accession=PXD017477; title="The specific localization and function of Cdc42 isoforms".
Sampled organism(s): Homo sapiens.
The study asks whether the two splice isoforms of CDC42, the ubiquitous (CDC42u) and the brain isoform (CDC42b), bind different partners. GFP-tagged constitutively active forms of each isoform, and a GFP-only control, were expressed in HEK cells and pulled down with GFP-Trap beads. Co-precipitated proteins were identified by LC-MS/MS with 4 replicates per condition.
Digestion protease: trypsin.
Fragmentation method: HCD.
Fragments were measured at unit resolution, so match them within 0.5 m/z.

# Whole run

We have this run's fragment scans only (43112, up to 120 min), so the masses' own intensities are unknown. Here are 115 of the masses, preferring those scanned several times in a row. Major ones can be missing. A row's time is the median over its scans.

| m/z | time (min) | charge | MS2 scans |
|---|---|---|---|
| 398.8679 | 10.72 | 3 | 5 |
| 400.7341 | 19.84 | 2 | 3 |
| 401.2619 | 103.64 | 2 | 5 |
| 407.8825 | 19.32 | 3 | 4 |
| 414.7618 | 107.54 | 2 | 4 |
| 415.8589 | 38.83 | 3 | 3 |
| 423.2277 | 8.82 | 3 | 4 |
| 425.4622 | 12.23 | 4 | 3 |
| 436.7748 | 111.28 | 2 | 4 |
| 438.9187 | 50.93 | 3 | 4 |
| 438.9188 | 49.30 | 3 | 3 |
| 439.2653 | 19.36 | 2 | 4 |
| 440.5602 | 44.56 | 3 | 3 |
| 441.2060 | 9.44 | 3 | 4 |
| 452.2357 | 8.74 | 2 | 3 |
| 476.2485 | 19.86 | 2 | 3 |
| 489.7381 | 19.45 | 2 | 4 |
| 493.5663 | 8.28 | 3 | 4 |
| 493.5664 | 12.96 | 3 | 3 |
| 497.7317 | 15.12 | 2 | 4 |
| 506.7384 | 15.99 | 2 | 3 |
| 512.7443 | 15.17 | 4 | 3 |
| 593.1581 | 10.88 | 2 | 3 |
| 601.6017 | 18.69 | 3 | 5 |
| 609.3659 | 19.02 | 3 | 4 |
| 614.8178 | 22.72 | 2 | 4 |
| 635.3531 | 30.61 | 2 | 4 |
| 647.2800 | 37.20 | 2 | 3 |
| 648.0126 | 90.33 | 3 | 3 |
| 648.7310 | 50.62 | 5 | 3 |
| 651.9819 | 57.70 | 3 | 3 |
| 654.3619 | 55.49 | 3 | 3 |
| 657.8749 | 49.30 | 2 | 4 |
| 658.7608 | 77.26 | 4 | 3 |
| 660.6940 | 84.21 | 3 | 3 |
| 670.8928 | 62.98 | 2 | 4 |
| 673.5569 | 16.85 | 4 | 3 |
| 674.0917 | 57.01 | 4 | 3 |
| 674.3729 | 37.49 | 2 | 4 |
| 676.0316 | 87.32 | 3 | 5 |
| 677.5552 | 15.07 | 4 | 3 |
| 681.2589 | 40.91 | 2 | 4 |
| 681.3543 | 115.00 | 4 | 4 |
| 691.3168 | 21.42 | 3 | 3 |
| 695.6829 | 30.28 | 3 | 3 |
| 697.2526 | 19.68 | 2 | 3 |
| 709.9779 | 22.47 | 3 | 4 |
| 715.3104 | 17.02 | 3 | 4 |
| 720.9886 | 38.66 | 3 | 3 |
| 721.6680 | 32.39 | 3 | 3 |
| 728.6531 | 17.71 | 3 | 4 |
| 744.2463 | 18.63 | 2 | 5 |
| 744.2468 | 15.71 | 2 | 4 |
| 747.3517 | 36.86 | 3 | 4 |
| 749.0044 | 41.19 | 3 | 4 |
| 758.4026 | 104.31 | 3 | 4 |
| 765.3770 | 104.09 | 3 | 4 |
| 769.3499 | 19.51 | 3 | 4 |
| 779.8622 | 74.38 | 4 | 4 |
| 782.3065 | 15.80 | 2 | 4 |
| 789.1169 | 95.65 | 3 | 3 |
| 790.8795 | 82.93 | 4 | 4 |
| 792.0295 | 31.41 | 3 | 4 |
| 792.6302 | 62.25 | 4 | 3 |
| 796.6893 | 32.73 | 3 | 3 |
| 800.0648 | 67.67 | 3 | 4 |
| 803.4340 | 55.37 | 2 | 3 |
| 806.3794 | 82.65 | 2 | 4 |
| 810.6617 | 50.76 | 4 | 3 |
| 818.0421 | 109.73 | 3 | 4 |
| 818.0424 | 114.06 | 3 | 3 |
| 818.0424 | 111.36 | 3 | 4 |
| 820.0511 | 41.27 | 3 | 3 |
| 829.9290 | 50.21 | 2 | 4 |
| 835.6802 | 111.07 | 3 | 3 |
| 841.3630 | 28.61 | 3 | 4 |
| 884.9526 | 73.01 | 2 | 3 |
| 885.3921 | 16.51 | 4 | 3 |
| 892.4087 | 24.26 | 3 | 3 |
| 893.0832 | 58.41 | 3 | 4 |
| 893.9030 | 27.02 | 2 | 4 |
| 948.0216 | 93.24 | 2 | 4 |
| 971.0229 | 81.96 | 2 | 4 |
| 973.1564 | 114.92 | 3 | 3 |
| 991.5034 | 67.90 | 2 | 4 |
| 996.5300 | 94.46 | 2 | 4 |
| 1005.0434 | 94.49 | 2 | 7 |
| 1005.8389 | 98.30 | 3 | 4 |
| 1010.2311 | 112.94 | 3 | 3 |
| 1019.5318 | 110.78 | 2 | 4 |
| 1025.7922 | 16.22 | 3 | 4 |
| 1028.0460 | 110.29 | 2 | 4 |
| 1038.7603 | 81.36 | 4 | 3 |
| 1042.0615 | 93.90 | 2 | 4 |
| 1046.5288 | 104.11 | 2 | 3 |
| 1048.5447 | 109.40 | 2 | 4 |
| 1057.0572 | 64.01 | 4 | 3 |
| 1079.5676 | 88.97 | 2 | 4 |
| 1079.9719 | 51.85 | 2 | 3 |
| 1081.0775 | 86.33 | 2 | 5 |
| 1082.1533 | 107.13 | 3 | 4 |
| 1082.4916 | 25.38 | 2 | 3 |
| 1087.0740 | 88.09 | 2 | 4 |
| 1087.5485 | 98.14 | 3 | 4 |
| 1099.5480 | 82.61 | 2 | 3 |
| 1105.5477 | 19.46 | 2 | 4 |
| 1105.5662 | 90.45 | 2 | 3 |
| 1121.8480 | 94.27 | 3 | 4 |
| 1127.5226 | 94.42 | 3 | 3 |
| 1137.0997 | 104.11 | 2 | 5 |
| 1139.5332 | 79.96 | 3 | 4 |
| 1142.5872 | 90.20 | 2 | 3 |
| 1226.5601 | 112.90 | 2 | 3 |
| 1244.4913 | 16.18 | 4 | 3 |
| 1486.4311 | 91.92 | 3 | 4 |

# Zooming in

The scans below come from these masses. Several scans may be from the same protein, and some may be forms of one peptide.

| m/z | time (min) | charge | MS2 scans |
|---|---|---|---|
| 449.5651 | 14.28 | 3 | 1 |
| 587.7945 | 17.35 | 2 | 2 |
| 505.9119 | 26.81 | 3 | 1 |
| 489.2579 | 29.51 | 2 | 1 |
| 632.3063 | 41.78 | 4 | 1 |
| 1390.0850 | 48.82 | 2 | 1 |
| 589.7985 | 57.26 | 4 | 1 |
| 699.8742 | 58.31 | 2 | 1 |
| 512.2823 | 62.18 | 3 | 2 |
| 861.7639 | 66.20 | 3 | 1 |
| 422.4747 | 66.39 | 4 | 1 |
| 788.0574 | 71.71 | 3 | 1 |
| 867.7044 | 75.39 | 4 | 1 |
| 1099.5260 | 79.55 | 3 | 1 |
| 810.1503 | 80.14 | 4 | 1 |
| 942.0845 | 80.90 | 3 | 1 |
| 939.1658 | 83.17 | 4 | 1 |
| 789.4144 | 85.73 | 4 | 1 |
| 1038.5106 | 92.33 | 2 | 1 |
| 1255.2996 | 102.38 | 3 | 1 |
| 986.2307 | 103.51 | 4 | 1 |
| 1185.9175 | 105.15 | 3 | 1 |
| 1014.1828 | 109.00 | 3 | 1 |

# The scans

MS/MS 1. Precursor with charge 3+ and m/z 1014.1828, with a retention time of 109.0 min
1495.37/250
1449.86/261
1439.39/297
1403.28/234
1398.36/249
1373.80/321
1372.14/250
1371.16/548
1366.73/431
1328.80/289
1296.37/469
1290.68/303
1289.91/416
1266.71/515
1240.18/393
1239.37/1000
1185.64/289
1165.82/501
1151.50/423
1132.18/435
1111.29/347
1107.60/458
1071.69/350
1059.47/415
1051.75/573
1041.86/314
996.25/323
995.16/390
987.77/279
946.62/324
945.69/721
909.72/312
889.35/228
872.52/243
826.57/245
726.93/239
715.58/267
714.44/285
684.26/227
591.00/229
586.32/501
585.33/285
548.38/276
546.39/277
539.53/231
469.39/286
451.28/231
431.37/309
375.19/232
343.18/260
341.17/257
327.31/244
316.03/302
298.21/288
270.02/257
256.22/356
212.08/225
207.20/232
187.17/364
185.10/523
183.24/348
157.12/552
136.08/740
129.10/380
Ranking:
#1 YADTLFDILVAGSMLAPGGTRIDDGDKTK | 99%
From: eIF5-mimic protein 1 (BZW2, Q9Y6E2)
Interpreted peaks: 129.10 (y1-18), 136.08 (imm Y), 207.20 (a2), 451.28 (b4), 546.39 (b5-18), 548.38 (y5), 826.57 (y24^3 or b7), 872.52 (y17-18^2), 909.72 (b18-18^2 or y18^2), 945.69 (y19^2), 995.16 (y20^2), 1051.75 (y21^2), 1132.18 (b22^2), 1151.50 (b10), 1165.82 (y23^2), 1239.37 (y24^2), 1366.73 (b13), 1439.39 (y28^2)

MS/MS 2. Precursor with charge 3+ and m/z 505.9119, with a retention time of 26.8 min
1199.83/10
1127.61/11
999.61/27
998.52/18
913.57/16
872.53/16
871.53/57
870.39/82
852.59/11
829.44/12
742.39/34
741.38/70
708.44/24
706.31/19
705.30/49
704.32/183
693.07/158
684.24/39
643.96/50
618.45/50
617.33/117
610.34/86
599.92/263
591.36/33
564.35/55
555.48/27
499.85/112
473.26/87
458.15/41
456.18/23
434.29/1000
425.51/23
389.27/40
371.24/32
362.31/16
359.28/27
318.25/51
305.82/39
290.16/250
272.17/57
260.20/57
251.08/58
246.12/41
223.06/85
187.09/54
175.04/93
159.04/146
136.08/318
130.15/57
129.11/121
Ranking:
#1 MWAEKEMHNLAR | 99%
From: Serine/threonine-protein kinase RIO3 (RIOK3, O14730)
Interpreted peaks: 159.04 (imm W), 175.04 (y1), 246.12 (y2), 290.16 (a2), 305.82 (y5^2), 318.25 (b2), 359.28 (y3), 389.27 (b3), 473.26 (y4), 564.35 (y9^2), 599.92 (y10^2), 610.34 (y5), 693.07 (y11^2), 741.38 (y6), 742.39 (y6 iso1), 870.39 (y7), 871.53 (y7 iso1), 998.52 (y8), 1127.61 (y9)

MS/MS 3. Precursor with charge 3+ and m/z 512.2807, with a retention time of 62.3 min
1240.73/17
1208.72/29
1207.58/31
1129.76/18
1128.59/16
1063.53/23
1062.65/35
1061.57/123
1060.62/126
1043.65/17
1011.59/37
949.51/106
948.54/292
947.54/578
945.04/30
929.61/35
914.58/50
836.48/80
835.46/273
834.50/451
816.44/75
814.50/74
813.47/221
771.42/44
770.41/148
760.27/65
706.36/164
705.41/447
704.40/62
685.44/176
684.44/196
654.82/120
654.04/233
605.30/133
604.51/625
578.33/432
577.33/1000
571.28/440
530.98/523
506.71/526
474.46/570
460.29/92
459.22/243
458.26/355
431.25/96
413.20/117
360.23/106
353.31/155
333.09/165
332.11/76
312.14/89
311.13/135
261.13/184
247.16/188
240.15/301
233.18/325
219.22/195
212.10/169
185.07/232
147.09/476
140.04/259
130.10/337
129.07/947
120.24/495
Ranking:
#1 GAKNSETAAKVALM(ox)K | 55%
#2 another sequence or form | 45%
From: AN1-type zinc finger protein 1 (ZFAND1, Q8TCF1), if the peptide is right
Interpreted peaks: 147.09 (y1), 360.23 (y10^3), 458.26 (b5), 577.33 (y5), 578.33 (y5 iso1), 705.41 (y6), 706.36 (y6 iso1), 1128.59 (b12)

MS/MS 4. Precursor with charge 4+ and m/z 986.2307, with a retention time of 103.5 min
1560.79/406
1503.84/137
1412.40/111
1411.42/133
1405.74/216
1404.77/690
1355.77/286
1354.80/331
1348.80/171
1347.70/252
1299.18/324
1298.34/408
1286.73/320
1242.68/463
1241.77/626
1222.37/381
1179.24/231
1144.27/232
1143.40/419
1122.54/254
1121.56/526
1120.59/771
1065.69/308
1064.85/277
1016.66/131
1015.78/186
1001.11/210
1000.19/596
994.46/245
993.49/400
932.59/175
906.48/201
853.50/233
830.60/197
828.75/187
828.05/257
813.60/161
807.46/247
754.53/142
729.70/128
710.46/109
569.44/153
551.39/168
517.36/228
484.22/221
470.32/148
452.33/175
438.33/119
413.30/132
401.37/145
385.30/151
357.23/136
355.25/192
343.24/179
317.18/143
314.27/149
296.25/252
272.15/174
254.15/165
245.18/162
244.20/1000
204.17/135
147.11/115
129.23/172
Ranking:
#1 EKEERGEAVDEGEIAENLPEQEILIQSVCETMVPK | 90%
From: Cytoplasmic dynein 1 heavy chain 1 (DYNC1H1, Q14204)
Interpreted peaks: 147.11 (y1), 244.20 (y2), 343.24 (y3), 807.46 (y7), 906.48 (y8), 993.49 (y9), 994.46 (y9 iso1), 1000.19 (b18^2), 1121.56 (y10), 1122.54 (y10 iso1), 1241.77 (b22^2), 1298.34 (b23^2), 1347.70 (y12), 1348.80 (y12 iso1), 1354.80 (b24^2), 1411.42 (b25^2)

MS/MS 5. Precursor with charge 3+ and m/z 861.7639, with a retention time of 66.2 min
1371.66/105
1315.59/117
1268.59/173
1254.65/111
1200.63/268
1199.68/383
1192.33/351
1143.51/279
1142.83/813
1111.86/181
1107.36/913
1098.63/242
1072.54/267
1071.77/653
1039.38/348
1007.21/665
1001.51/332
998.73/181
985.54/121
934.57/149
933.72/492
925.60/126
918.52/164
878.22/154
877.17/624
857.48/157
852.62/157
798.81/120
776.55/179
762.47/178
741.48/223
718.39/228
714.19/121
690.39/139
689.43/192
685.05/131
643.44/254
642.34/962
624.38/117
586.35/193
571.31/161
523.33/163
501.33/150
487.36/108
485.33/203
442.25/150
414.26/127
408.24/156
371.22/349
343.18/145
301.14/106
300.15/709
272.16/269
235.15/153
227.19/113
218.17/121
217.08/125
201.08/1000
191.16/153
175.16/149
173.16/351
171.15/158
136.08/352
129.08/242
Ranking:
#1 AEVAAEFLNDRVPNCNVVPHFNK | 90%
From: NEDD8-activating enzyme E1 catalytic subunit (UBA3, Q8TBC4)
Interpreted peaks: 129.08 (y1-18), 173.16 (a2), 201.08 (b2), 272.16 (a3), 300.15 (b3), 343.18 (a4), 371.22 (b4), 408.24 (y3), 414.26 (a5), 442.25 (b5), 571.31 (b6), 586.35 (y10^2), 624.38 (y5-18), 642.34 (y5), 643.44 (y5 iso1), 718.39 (b7), 741.48 (y6), 762.47 (y13^2), 877.17 (y15^2), 933.72 (y16^2), 1007.21 (y17^2), 1071.77 (y18^2), 1107.36 (y19^2), 1142.83 (y20^2), 1192.33 (y21^2), 1268.59 (y11), 1315.59 (b12)

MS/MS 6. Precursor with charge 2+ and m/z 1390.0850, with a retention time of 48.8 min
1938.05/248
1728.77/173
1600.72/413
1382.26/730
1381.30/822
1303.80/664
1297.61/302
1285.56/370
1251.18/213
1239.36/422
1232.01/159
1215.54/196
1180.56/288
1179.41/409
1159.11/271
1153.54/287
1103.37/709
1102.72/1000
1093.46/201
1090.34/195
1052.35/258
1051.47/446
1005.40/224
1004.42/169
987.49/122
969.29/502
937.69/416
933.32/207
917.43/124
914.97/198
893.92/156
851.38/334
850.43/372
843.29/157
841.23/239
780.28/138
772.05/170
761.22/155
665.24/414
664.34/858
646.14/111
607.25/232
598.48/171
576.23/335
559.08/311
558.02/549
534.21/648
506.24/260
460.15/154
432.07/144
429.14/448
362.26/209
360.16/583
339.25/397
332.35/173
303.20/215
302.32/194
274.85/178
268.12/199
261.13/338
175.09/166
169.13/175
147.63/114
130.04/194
Ranking:
#1 [+42.0106]-MEGSEPVAAHQGEEASCSSWGTGSTNK | 90%
From: Ubiquitin-like modifier-activating enzyme 6 (UBA6, A0AVT1)
Interpreted peaks: 130.04 (y1-17), 261.13 (y2), 303.20 (b2), 360.16 (b3), 362.26 (y3), 429.14 (b4-18), 506.24 (y5), 576.23 (b5), 607.25 (y6), 664.34 (y7), 665.24 (y7 iso1), 843.29 (b8), 850.43 (y8), 933.32 (y18^2), 969.29 (y19^2), 1004.42 (y20^2), 1051.47 (b10), 1052.35 (b10 iso1), 1093.46 (y22-18^2), 1102.72 (y22^2), 1179.41 (b11), 1180.56 (b11 iso1), 1239.36 (y25^2), 1285.56 (y13), 1303.80 (y26^2), 1381.30 (parent-18^2), 1600.72 (y16), 1728.77 (y17)

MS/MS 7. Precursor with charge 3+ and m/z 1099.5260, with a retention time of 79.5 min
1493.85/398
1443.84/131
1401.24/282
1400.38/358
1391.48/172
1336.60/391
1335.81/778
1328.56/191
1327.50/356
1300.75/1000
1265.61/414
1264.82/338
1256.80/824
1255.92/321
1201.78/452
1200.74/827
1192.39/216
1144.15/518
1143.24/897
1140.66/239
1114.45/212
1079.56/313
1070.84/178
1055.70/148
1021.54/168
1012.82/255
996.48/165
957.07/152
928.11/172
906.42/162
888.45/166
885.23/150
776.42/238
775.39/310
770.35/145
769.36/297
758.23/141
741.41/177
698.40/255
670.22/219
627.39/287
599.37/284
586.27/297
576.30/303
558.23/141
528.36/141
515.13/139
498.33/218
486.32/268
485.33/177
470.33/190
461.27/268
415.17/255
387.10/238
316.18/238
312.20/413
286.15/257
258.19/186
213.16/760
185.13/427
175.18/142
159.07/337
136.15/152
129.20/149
Ranking:
#1 LVVWEAAQN(deam)GADEGTELASNTHNIAQDLSNK | 90%
From: Ubiquitin-associated protein 2 (UBAP2, Q5T6F2)
Interpreted peaks: 159.07 (imm W), 185.13 (a2), 213.16 (b2), 312.20 (b3), 461.27 (y4), 470.33 (a4), 498.33 (b4), 576.30 (y5), 599.37 (a5), 627.39 (b5), 698.40 (b6), 741.41 (a7), 769.36 (b7), 770.35 (b7 iso1), 775.39 (y7), 888.45 (y8), 957.07 (y18^2), 1021.54 (y19^2), 1114.45 (y21^2), 1140.66 (b11), 1143.24 (y22^2), 1200.74 (y23^2), 1264.82 (y24^2), 1335.81 (y26^2), 1400.38 (y27^2)

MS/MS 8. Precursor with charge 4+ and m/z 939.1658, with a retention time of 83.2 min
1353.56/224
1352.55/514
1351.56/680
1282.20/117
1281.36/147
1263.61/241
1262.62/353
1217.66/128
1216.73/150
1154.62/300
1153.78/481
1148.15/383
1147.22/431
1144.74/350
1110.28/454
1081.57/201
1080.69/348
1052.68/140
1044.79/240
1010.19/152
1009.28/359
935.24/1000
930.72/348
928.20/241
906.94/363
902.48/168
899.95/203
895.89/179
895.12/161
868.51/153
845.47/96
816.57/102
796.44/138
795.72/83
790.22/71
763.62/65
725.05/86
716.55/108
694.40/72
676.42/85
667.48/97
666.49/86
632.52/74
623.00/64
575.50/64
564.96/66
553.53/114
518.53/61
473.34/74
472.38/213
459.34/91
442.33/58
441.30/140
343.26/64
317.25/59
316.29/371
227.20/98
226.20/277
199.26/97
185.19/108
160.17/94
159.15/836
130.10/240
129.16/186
Ranking:
#1 GTQTAKEEM[+15.9949]EMDPKPDLD[-18.0106]SDSWCLLGTDSCRPSL | 5%
#2 GTQTAKEEMEM[+15.9949]DPKPD[-18.0106]LDSDSWCLLGTDSCRPSL | 5%
#3 GTQTAKEEMEM[+15.9949]DPKPDLD[-18.0106]SDSWCLLGTDSCRPSL | 5%
#4 GTQTAKEEMEM[+15.9949]DPKPDLDSD[-18.0106]SWCLLGTDSCRPSL | 5%
#5 another sequence or form | 80%
Same sequence; the site is what is uncertain.
From: Serine/threonine-protein kinase Nek9 (NEK9, Q8TD19), if the peptide is right
Interpreted peaks for the first candidate: 316.29 (y3), 441.30 (b5-18), 459.34 (b5), 472.38 (y4), 473.34 (y4 iso1), 575.50 (y5), 716.55 (b7), 845.47 (b8), 1147.22 (b31^3)

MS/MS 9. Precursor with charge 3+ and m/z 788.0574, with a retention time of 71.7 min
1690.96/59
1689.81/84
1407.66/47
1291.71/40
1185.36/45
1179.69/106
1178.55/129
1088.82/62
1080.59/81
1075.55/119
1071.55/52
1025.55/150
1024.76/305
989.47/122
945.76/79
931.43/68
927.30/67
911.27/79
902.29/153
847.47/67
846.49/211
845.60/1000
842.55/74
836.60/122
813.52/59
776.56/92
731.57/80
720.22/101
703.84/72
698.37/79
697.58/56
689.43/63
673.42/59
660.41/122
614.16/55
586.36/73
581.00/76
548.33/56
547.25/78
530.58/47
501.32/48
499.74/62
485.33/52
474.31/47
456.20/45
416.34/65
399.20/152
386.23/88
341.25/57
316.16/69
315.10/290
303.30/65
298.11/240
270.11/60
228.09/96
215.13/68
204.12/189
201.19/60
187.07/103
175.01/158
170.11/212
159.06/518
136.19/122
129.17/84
Ranking:
#1 WQASSLPADDLCTENAIMLKR | 90%
From: Cytoplasmic dynein 1 heavy chain 1 (DYNC1H1, Q14204)
Interpreted peaks: 159.06 (imm W), 175.01 (y1), 298.11 (b2-17), 303.30 (y2), 315.10 (b2), 386.23 (b3), 399.20 (y3-17), 416.34 (y3), 456.20 (b4-17), 547.25 (y4), 660.41 (y5), 673.42 (b6), 703.84 (y12^2), 731.57 (y6), 836.60 (y15-18^2), 845.60 (y15^2 or y7), 902.29 (y16^2), 989.47 (y18^2), 1024.76 (y19^2), 1071.55 (b10), 1075.55 (y9), 1178.55 (y10), 1179.69 (y10 iso1), 1291.71 (y11), 1689.81 (y15), 1690.96 (y15 iso1)

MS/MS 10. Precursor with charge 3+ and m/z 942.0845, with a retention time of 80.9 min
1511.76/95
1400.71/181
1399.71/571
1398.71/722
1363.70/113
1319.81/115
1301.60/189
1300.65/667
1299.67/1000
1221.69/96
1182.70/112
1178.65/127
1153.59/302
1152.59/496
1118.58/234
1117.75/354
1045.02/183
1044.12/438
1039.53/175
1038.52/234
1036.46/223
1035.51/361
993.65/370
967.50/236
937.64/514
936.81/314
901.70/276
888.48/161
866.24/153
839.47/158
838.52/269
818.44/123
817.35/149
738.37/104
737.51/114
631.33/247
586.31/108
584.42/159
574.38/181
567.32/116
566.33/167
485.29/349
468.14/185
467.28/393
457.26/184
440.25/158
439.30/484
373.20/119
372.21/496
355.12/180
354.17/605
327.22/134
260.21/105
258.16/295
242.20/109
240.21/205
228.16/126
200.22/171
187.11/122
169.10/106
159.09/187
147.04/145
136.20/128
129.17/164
Ranking:
#1 VSCGDEFTIAATDDNHIFAWGNGGNGR | 90%
From: Serine/threonine-protein kinase Nek9 (NEK9, Q8TD19)
Interpreted peaks: 159.09 (imm W), 169.10 (b2-18), 187.11 (b2), 467.28 (y13^3), 574.38 (y6), 631.33 (y7), 817.35 (y8), 866.24 (y16^2), 888.48 (y9), 901.70 (y17^2), 993.65 (y19^2), 1035.51 (y10), 1036.46 (y10 iso1), 1044.12 (y20^2), 1117.75 (y21^2), 1319.81 (y25^2)

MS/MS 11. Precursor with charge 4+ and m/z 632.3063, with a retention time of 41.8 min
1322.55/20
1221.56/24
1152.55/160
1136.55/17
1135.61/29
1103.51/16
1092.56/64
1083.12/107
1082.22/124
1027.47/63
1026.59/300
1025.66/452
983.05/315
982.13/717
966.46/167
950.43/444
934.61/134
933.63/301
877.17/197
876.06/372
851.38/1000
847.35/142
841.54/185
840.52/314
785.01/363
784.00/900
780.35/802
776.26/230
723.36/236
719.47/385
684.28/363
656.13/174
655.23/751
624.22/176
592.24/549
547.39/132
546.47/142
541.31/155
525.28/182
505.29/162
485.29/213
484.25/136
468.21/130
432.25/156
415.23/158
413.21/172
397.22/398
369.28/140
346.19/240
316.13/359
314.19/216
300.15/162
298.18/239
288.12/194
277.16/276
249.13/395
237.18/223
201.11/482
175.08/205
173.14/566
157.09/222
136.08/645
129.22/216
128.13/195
Ranking:
#1 VTYLSPDAIEDTESQKAMDKER | 99%
From: Secretion-regulating guanine nucleotide exchange factor (SERGEF, Q9UGK8)
Interpreted peaks: 136.08 (imm Y), 157.09 (y1-18), 173.14 (a2), 175.08 (y1), 201.11 (b2), 346.19 (b3-18), 415.23 (y3-17), 432.25 (y3), 655.23 (y17^3), 684.28 (y18^3), 719.47 (y12^2), 776.26 (b7 or y20^3), 784.00 (y13^2), 840.52 (y14^2), 847.35 (b8), 876.06 (y15^2), 933.63 (y16^2), 982.13 (y17^2), 1025.66 (y18^2), 1082.22 (y19^2), 1092.56 (y9), 1221.56 (y10), 1322.55 (y11)

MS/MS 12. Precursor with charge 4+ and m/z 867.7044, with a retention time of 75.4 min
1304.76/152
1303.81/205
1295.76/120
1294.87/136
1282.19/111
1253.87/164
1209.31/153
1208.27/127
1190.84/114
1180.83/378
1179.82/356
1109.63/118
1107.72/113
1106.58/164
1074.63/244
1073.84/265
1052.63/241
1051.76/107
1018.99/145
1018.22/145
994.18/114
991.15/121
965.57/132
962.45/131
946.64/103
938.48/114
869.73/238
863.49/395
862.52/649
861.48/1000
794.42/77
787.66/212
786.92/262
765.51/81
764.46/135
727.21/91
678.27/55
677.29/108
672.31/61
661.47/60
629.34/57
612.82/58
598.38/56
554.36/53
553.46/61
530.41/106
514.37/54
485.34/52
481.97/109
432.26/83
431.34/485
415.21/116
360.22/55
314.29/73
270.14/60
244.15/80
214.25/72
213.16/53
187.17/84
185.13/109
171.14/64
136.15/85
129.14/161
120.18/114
Ranking: not identified

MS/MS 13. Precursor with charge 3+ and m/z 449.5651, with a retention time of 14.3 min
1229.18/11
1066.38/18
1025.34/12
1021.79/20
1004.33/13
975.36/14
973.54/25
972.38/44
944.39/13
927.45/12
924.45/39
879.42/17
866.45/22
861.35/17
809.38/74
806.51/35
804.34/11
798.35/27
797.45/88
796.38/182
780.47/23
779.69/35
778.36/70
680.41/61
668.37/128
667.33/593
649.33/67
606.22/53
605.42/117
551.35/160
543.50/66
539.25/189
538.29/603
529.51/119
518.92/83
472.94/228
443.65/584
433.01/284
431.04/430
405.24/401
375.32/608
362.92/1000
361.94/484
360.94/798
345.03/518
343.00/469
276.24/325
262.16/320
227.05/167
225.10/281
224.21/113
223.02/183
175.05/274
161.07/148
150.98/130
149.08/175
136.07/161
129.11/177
Ranking:
#1 HREKEEYISR | 99%
From: Golgin subfamily A member 2 (GOLGA2, Q08379)
Interpreted peaks: 136.07 (imm Y), 175.05 (y1), 262.16 (y2), 276.24 (b4^2 or b2-18), 362.92 (b8^3), 375.32 (y3), 405.24 (b6^2), 443.65 (parent-18^3), 538.29 (y4), 539.25 (y4 iso1), 543.50 (b8^2), 551.35 (b4), 605.42 (y9^2), 649.33 (y5-18), 667.33 (y5), 668.37 (y5 iso1), 680.41 (b5), 778.36 (y6-18), 796.38 (y6), 797.45 (y6 iso1), 809.38 (b6), 924.45 (y7), 972.38 (b7), 973.54 (b7 iso1)

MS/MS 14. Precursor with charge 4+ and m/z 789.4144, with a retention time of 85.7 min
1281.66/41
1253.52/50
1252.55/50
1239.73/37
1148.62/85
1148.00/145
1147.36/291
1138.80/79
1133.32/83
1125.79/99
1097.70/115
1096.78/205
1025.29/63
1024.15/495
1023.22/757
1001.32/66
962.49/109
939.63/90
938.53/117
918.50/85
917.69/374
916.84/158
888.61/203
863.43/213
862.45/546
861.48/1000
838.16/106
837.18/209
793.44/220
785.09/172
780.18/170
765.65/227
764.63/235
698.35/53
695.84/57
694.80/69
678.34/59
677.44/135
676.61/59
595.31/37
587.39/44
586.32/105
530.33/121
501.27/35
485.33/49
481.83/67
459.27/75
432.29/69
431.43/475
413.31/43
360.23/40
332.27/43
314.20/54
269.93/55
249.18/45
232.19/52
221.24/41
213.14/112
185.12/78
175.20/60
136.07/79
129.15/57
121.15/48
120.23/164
Ranking:
#1 TPLRPLDPTRLQGINCGPDFTPSFANLGR at M+1 | 90%
From: Eukaryotic translation initiation factor 4 gamma 1 (EIF4G1, Q04637)
Interpreted peaks: 120.23 (imm F), 175.20 (y1), 232.19 (y2), 431.43 (y8^2), 459.27 (y4), 481.83 (y9^2), 530.33 (y5), 677.44 (y6), 780.18 (b14^2), 793.44 (b7), 837.18 (b15^2), 861.48 (y8), 862.45 (y8 iso1), 888.61 (b16^2), 916.84 (b17^2), 938.53 (y18-18^2), 962.49 (y9), 1023.22 (b19^2), 1096.78 (b20^2), 1147.36 (b21^2)

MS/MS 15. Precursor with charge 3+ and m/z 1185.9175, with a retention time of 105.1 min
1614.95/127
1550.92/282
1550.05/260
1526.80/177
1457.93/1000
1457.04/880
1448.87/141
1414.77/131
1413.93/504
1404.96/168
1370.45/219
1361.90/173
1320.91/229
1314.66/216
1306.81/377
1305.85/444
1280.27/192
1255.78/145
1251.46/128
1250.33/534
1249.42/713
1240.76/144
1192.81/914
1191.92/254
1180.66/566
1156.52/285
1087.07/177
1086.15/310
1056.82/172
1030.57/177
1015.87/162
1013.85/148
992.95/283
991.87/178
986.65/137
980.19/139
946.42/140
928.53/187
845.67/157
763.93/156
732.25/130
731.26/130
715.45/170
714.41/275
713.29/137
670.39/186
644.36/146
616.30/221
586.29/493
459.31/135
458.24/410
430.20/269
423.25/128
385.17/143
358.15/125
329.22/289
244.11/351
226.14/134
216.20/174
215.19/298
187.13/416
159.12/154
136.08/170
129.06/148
Ranking:
#1 TLNEWSSQINPDLVREFPDVLECTVSHAVEK | 90%
From: Glutamate--cysteine ligase regulatory subunit (GCLM, P48507)
Interpreted peaks: 129.06 (y1-18), 159.12 (imm W), 187.13 (a2), 215.19 (b2), 329.22 (b3), 358.15 (y3-17), 385.17 (y7^2), 430.20 (a4), 458.24 (b4), 459.31 (b4 iso1), 616.30 (a5), 644.36 (b5), 670.39 (y6), 713.29 (b6-18), 714.41 (b6-17), 731.26 (b6), 763.93 (y14^2), 928.53 (b8-18), 946.42 (b8), 980.19 (y17^2), 1015.87 (b17^2), 1086.15 (y19^2), 1156.52 (b10-17), 1249.42 (y22^2), 1305.85 (y23^2), 1314.66 (y12), 1457.04 (y26^2), 1526.80 (y14), 1550.05 (y27^2)

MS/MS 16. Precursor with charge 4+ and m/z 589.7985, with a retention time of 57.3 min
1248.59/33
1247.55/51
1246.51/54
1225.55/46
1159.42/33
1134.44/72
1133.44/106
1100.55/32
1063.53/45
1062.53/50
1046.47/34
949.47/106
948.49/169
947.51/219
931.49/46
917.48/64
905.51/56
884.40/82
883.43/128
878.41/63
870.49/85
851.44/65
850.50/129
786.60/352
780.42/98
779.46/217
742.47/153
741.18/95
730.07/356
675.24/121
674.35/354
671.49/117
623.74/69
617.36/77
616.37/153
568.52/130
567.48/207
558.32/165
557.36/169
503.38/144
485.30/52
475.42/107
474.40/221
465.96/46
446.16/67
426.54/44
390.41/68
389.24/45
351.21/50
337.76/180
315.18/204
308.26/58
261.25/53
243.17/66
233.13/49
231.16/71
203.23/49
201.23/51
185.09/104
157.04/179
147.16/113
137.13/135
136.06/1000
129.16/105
Ranking:
#1 SPADQDRFICIYPAYLNNKK | 90%
From: Signal recognition particle 19 kDa protein (SRP19, P09132)
Interpreted peaks: 129.16 (y1-18), 136.06 (imm Y), 147.16 (y1), 157.04 (a2), 185.09 (b2), 389.24 (y3), 390.41 (y6^2), 474.40 (y8^2), 485.30 (y4-18), 503.38 (y4), 567.48 (b10^2), 616.37 (y5), 617.36 (y5 iso1), 623.74 (b11^2), 779.46 (y6), 780.42 (y6 iso1), 850.50 (y7), 851.44 (y7 iso1), 917.48 (b8), 947.51 (y8), 948.49 (y8 iso1), 1133.44 (b10), 1134.44 (b10 iso1), 1246.51 (b11), 1247.55 (b11 iso1)

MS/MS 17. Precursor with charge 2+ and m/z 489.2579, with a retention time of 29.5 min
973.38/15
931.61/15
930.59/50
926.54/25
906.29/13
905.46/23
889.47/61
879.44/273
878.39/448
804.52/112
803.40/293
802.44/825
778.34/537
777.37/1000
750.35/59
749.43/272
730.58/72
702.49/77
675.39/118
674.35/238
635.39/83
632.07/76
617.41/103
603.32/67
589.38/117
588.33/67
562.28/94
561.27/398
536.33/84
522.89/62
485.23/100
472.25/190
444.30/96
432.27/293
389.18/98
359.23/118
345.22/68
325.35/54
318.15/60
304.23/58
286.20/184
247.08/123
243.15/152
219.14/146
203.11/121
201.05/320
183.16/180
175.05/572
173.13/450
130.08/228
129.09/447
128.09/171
Ranking:
#1 VTCLESGLR | 90%
From: Mitochondrial-processing peptidase subunit beta (PMPCB, O75439)
Interpreted peaks: 173.13 (a2), 175.05 (y1), 183.16 (b2-18), 201.05 (b2), 286.20 (b3-18), 304.23 (b3), 345.22 (y3), 389.18 (y7^2 or a4), 432.27 (y4), 561.27 (y5), 562.28 (y5 iso1), 674.35 (y6), 675.39 (y6 iso1), 777.37 (y7), 778.34 (y7 iso1), 803.40 (b8), 804.52 (b8 iso1), 878.39 (y8), 879.44 (y8 iso1)

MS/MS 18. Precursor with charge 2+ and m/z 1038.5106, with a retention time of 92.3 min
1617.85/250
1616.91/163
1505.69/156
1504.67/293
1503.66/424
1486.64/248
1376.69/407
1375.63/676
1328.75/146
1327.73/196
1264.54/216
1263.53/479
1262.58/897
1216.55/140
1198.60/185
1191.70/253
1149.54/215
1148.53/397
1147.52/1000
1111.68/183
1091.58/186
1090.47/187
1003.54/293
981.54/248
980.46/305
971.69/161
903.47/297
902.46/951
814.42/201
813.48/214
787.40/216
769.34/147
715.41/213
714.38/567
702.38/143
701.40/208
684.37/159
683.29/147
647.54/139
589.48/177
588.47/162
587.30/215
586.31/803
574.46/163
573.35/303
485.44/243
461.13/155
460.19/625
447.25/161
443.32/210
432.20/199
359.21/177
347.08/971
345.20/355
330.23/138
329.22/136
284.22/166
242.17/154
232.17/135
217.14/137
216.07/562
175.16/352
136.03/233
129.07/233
Ranking:
#1 TNMLLQLDGSTPICEDIGR | 90%
From: Mitochondrial-processing peptidase subunit beta (PMPCB, O75439)
Interpreted peaks: 175.16 (y1), 216.07 (b2), 232.17 (y2), 329.22 (b3-18), 330.23 (b3-17), 345.20 (y3), 347.08 (b3), 432.20 (a4), 460.19 (y4 or b4), 573.35 (b5), 683.29 (b6-18), 684.37 (b6-17), 701.40 (b6), 787.40 (y7-18), 814.42 (b7), 902.46 (y8), 903.47 (y8 iso1), 1003.54 (y9), 1090.47 (y10), 1147.52 (y11), 1148.53 (y11 iso1), 1262.58 (y12), 1263.53 (y12 iso1), 1375.63 (y13), 1376.69 (y13 iso1), 1486.64 (y14-17), 1503.66 (y14), 1504.67 (y14 iso1), 1616.91 (y15 or b15)

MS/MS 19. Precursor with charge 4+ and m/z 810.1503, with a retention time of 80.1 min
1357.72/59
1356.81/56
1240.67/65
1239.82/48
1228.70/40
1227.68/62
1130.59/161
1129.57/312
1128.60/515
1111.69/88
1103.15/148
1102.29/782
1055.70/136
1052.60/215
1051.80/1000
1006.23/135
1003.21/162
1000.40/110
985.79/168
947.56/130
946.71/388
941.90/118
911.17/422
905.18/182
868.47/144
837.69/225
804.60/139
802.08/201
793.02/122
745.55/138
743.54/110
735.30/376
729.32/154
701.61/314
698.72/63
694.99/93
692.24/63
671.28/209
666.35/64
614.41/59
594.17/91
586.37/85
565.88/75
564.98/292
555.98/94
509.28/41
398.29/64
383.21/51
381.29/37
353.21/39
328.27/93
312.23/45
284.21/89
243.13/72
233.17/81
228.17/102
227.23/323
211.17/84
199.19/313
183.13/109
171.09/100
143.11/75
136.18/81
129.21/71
Ranking:
#1 LGLNQCMSGIINHEAYHEVPYTTSFTLAK | 90%
From: Serine/threonine-protein kinase Nek9 (NEK9, Q8TD19)
Interpreted peaks: 129.21 (y1-18), 136.18 (imm Y), 143.11 (a2), 171.09 (b2), 284.21 (b3), 381.29 (b4-17), 398.29 (b4), 564.98 (y10^2), 614.41 (y11^2), 666.35 (y6), 671.28 (b18^3), 868.47 (y8), 985.79 (y26^3), 1000.40 (b10-17), 1006.23 (b18^2), 1055.70 (b19^2), 1102.29 (y19-18^2), 1128.60 (y10), 1129.57 (y10 iso1), 1239.82 (y22^2)

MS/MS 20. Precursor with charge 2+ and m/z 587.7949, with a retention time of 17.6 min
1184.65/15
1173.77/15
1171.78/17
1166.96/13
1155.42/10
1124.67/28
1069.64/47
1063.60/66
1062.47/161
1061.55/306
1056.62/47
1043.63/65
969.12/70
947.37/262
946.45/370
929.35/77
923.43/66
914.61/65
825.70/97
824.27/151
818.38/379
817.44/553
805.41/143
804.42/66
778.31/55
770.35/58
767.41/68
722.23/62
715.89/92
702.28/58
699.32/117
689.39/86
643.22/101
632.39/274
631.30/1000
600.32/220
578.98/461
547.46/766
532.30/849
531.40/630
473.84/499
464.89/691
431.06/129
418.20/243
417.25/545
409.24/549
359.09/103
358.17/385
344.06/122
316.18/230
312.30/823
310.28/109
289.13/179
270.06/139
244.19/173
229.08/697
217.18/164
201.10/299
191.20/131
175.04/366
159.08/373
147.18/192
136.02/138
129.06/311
Ranking:
#1 LDEWVDKNR | 99%
From: Histone acetyltransferase KAT8 (KAT8, Q9H7Z6)
Interpreted peaks: 159.08 (imm W), 175.04 (y1), 201.10 (a2), 229.08 (b2), 289.13 (y2), 316.18 (y5^2), 358.17 (b3), 359.09 (b3 iso1), 409.24 (y6^2), 417.25 (y3), 473.84 (y7^2), 531.40 (y8^2), 532.30 (y4), 578.98 (parent-18^2), 631.30 (y5), 632.39 (y5 iso1), 643.22 (b5), 817.44 (y6), 929.35 (y7-17), 946.45 (y7), 947.37 (y7 iso1), 1043.63 (y8-18), 1061.55 (y8), 1062.47 (y8 iso1)

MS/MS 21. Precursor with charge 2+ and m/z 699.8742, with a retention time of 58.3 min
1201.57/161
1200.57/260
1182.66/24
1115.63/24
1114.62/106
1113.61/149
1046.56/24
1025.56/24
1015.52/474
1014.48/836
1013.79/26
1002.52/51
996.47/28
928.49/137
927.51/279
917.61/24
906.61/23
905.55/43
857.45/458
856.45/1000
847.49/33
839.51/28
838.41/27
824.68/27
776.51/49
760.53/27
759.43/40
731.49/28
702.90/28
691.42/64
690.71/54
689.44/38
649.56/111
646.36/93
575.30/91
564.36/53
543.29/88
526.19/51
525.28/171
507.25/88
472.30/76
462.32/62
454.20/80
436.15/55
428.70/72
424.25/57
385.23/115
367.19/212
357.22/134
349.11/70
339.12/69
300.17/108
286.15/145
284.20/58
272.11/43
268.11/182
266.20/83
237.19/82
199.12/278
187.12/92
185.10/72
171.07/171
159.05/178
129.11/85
Ranking:
#1 TPSVSAPLALSCPR | 90%
From: LIM domain-containing protein 1 (LIMD1, Q9UGP4)
Interpreted peaks: 171.07 (a2), 199.12 (b2), 268.11 (b3-18), 272.11 (y2), 286.15 (b3), 357.22 (a4 or y3-18), 367.19 (b4-18), 385.23 (b4), 428.70 (y8^2), 454.20 (b5-18), 462.32 (y4), 472.30 (b5), 525.28 (b6-18), 526.19 (b6-18 iso1), 543.29 (b6), 575.30 (y5), 646.36 (y6), 649.56 (y13^2), 759.43 (y7), 838.41 (y8-18), 839.51 (y8-17), 856.45 (y8), 857.45 (y8 iso1), 927.51 (y9), 928.49 (y9 iso1), 1014.48 (y10), 1015.52 (y10 iso1), 1113.61 (y11), 1114.62 (y11 iso1), 1182.66 (y12-18), 1200.57 (y12), 1201.57 (y12 iso1)

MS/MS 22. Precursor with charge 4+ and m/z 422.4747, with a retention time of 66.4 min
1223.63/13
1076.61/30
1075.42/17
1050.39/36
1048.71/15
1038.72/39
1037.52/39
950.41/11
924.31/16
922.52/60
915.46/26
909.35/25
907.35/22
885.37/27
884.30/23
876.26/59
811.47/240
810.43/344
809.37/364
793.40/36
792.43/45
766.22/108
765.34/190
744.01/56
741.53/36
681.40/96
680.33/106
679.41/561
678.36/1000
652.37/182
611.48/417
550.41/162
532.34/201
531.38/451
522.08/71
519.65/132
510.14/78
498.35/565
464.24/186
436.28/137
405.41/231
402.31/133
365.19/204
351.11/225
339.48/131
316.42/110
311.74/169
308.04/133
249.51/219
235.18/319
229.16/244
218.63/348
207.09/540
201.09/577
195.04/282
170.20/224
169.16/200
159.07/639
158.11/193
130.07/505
Ranking:
#1 EHAATTGPRPGPPSRR | 85%
#2 another sequence or form | 15%
From: Coiled-coil domain-containing protein 78 (CCDC78, A2IDD5)
Interpreted peaks: 158.11 (y1-17), 308.04 (b9^3), 611.48 (b6), 652.37 (y6-17), 765.34 (b8), 766.22 (b8 iso1), 922.52 (y8), 1075.42 (b11), 1076.61 (y10)

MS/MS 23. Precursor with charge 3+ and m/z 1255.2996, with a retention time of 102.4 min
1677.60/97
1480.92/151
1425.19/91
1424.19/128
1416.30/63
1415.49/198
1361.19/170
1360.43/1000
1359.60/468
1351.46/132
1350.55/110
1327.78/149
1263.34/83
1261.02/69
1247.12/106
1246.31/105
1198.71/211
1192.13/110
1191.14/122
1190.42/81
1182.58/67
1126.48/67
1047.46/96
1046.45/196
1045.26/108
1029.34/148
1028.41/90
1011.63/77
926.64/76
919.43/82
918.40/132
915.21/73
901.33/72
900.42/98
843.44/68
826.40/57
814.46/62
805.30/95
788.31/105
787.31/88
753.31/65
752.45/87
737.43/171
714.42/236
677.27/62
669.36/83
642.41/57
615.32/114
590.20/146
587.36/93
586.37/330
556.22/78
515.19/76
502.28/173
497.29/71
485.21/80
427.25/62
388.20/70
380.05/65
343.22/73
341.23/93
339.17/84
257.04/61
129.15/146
Ranking:
#1 MTQNDSQLQPIQYQYQDNIKELELEVINLQK | 90%
From: Chromosome-associated kinesin KIF4A (KIF4A, O95239)
Interpreted peaks: 129.15 (y1-18 or y2-18^2), 339.17 (b6^2), 343.22 (b3-18), 388.20 (y3), 485.21 (y4-17), 502.28 (y4), 590.20 (b5), 615.32 (y5), 677.27 (b6), 714.42 (y6), 787.31 (b7-18), 788.31 (b7-17), 805.30 (b7), 826.40 (y7-17), 843.44 (y7), 900.42 (b8-18), 918.40 (b8), 919.43 (b8 iso1), 1028.41 (b9-18), 1029.34 (b9-17), 1045.26 (y17^2), 1046.45 (b9), 1047.46 (b9 iso1), 1126.48 (b10-17), 1190.42 (y19^2), 1198.71 (y10), 1327.78 (y11), 1359.60 (y22^2), 1424.19 (y23^2)

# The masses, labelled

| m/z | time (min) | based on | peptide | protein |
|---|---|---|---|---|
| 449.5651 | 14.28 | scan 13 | HREKEEYISR | GOLGA2 |
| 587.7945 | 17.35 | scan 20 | LDEWVDKNR | KAT8 |
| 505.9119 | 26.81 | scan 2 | MWAEKEMHNLAR | RIOK3 |
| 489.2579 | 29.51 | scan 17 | VTCLESGLR | PMPCB |
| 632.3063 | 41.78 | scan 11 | VTYLSPDAIEDTESQKAMDKER | SERGEF |
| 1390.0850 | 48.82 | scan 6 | [+42.0106]-MEGSEPVAAHQGEEASCSSWGTGSTNK | UBA6 |
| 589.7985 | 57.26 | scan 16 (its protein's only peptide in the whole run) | SPADQDRFICIYPAYLNNKK | SRP19 (rests on one peptide) |
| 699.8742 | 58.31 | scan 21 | TPSVSAPLALSCPR | LIMD1 |
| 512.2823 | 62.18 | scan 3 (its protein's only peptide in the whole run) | GAKNSETAAKVALM(ox)K (uncertain) | ZFAND1, if the peptide is right (rests on one peptide) |
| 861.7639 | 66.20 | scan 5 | AEVAAEFLNDRVPNCNVVPHFNK | UBA3 |
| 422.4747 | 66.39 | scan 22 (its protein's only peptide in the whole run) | EHAATTGPRPGPPSRR | CCDC78 (rests on one peptide) |
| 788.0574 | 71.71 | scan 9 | WQASSLPADDLCTENAIMLKR | DYNC1H1 |
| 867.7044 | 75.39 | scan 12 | unknown | - |
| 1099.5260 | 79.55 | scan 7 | LVVWEAAQN(deam)GADEGTELASNTHNIAQDLSNK | UBAP2 |
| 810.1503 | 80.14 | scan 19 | LGLNQCMSGIINHEAYHEVPYTTSFTLAK | NEK9 |
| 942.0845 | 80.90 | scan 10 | VSCGDEFTIAATDDNHIFAWGNGGNGR | NEK9 |
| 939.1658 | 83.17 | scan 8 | GTQTAKEEM[+15.9949]EMDPKPDLD[-18.0106]SDSWCLLGTDSCRPSL (only a guess) | NEK9, if the peptide is right |
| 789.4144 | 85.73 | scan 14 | TPLRPLDPTRLQGINCGPDFTPSFANLGR at M+1 | EIF4G1 |
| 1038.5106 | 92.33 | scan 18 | TNMLLQLDGSTPICEDIGR | PMPCB |
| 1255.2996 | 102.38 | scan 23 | MTQNDSQLQPIQYQYQDNIKELELEVINLQK | KIF4A |
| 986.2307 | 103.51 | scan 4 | EKEERGEAVDEGEIAENLPEQEILIQSVCETMVPK | DYNC1H1 |
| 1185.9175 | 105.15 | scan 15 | TLNEWSSQINPDLVREFPDVLECTVSHAVEK | GCLM |
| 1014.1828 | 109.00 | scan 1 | YADTLFDILVAGSMLAPGGTRIDDGDKTK | BZW2 |

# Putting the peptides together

- Scans 4 and 9: 2 peptides of Cytoplasmic dynein 1 heavy chain 1 (DYNC1H1, Q14204). These scans cover residues 2114-2148 and 3562-3582 of its 4646 residues.
- Scans 10 and 19: 2 peptides of Serine/threonine-protein kinase Nek9 (NEK9, Q8TD19). These scans cover residues 564-592 and 655-681 of its 979 residues. Scan 8 may belong here too.
- Scans 17 and 18: 2 peptides of Mitochondrial-processing peptidase subunit beta (PMPCB, O75439). These scans cover residues 60-68 and 406-424 of its 489 residues.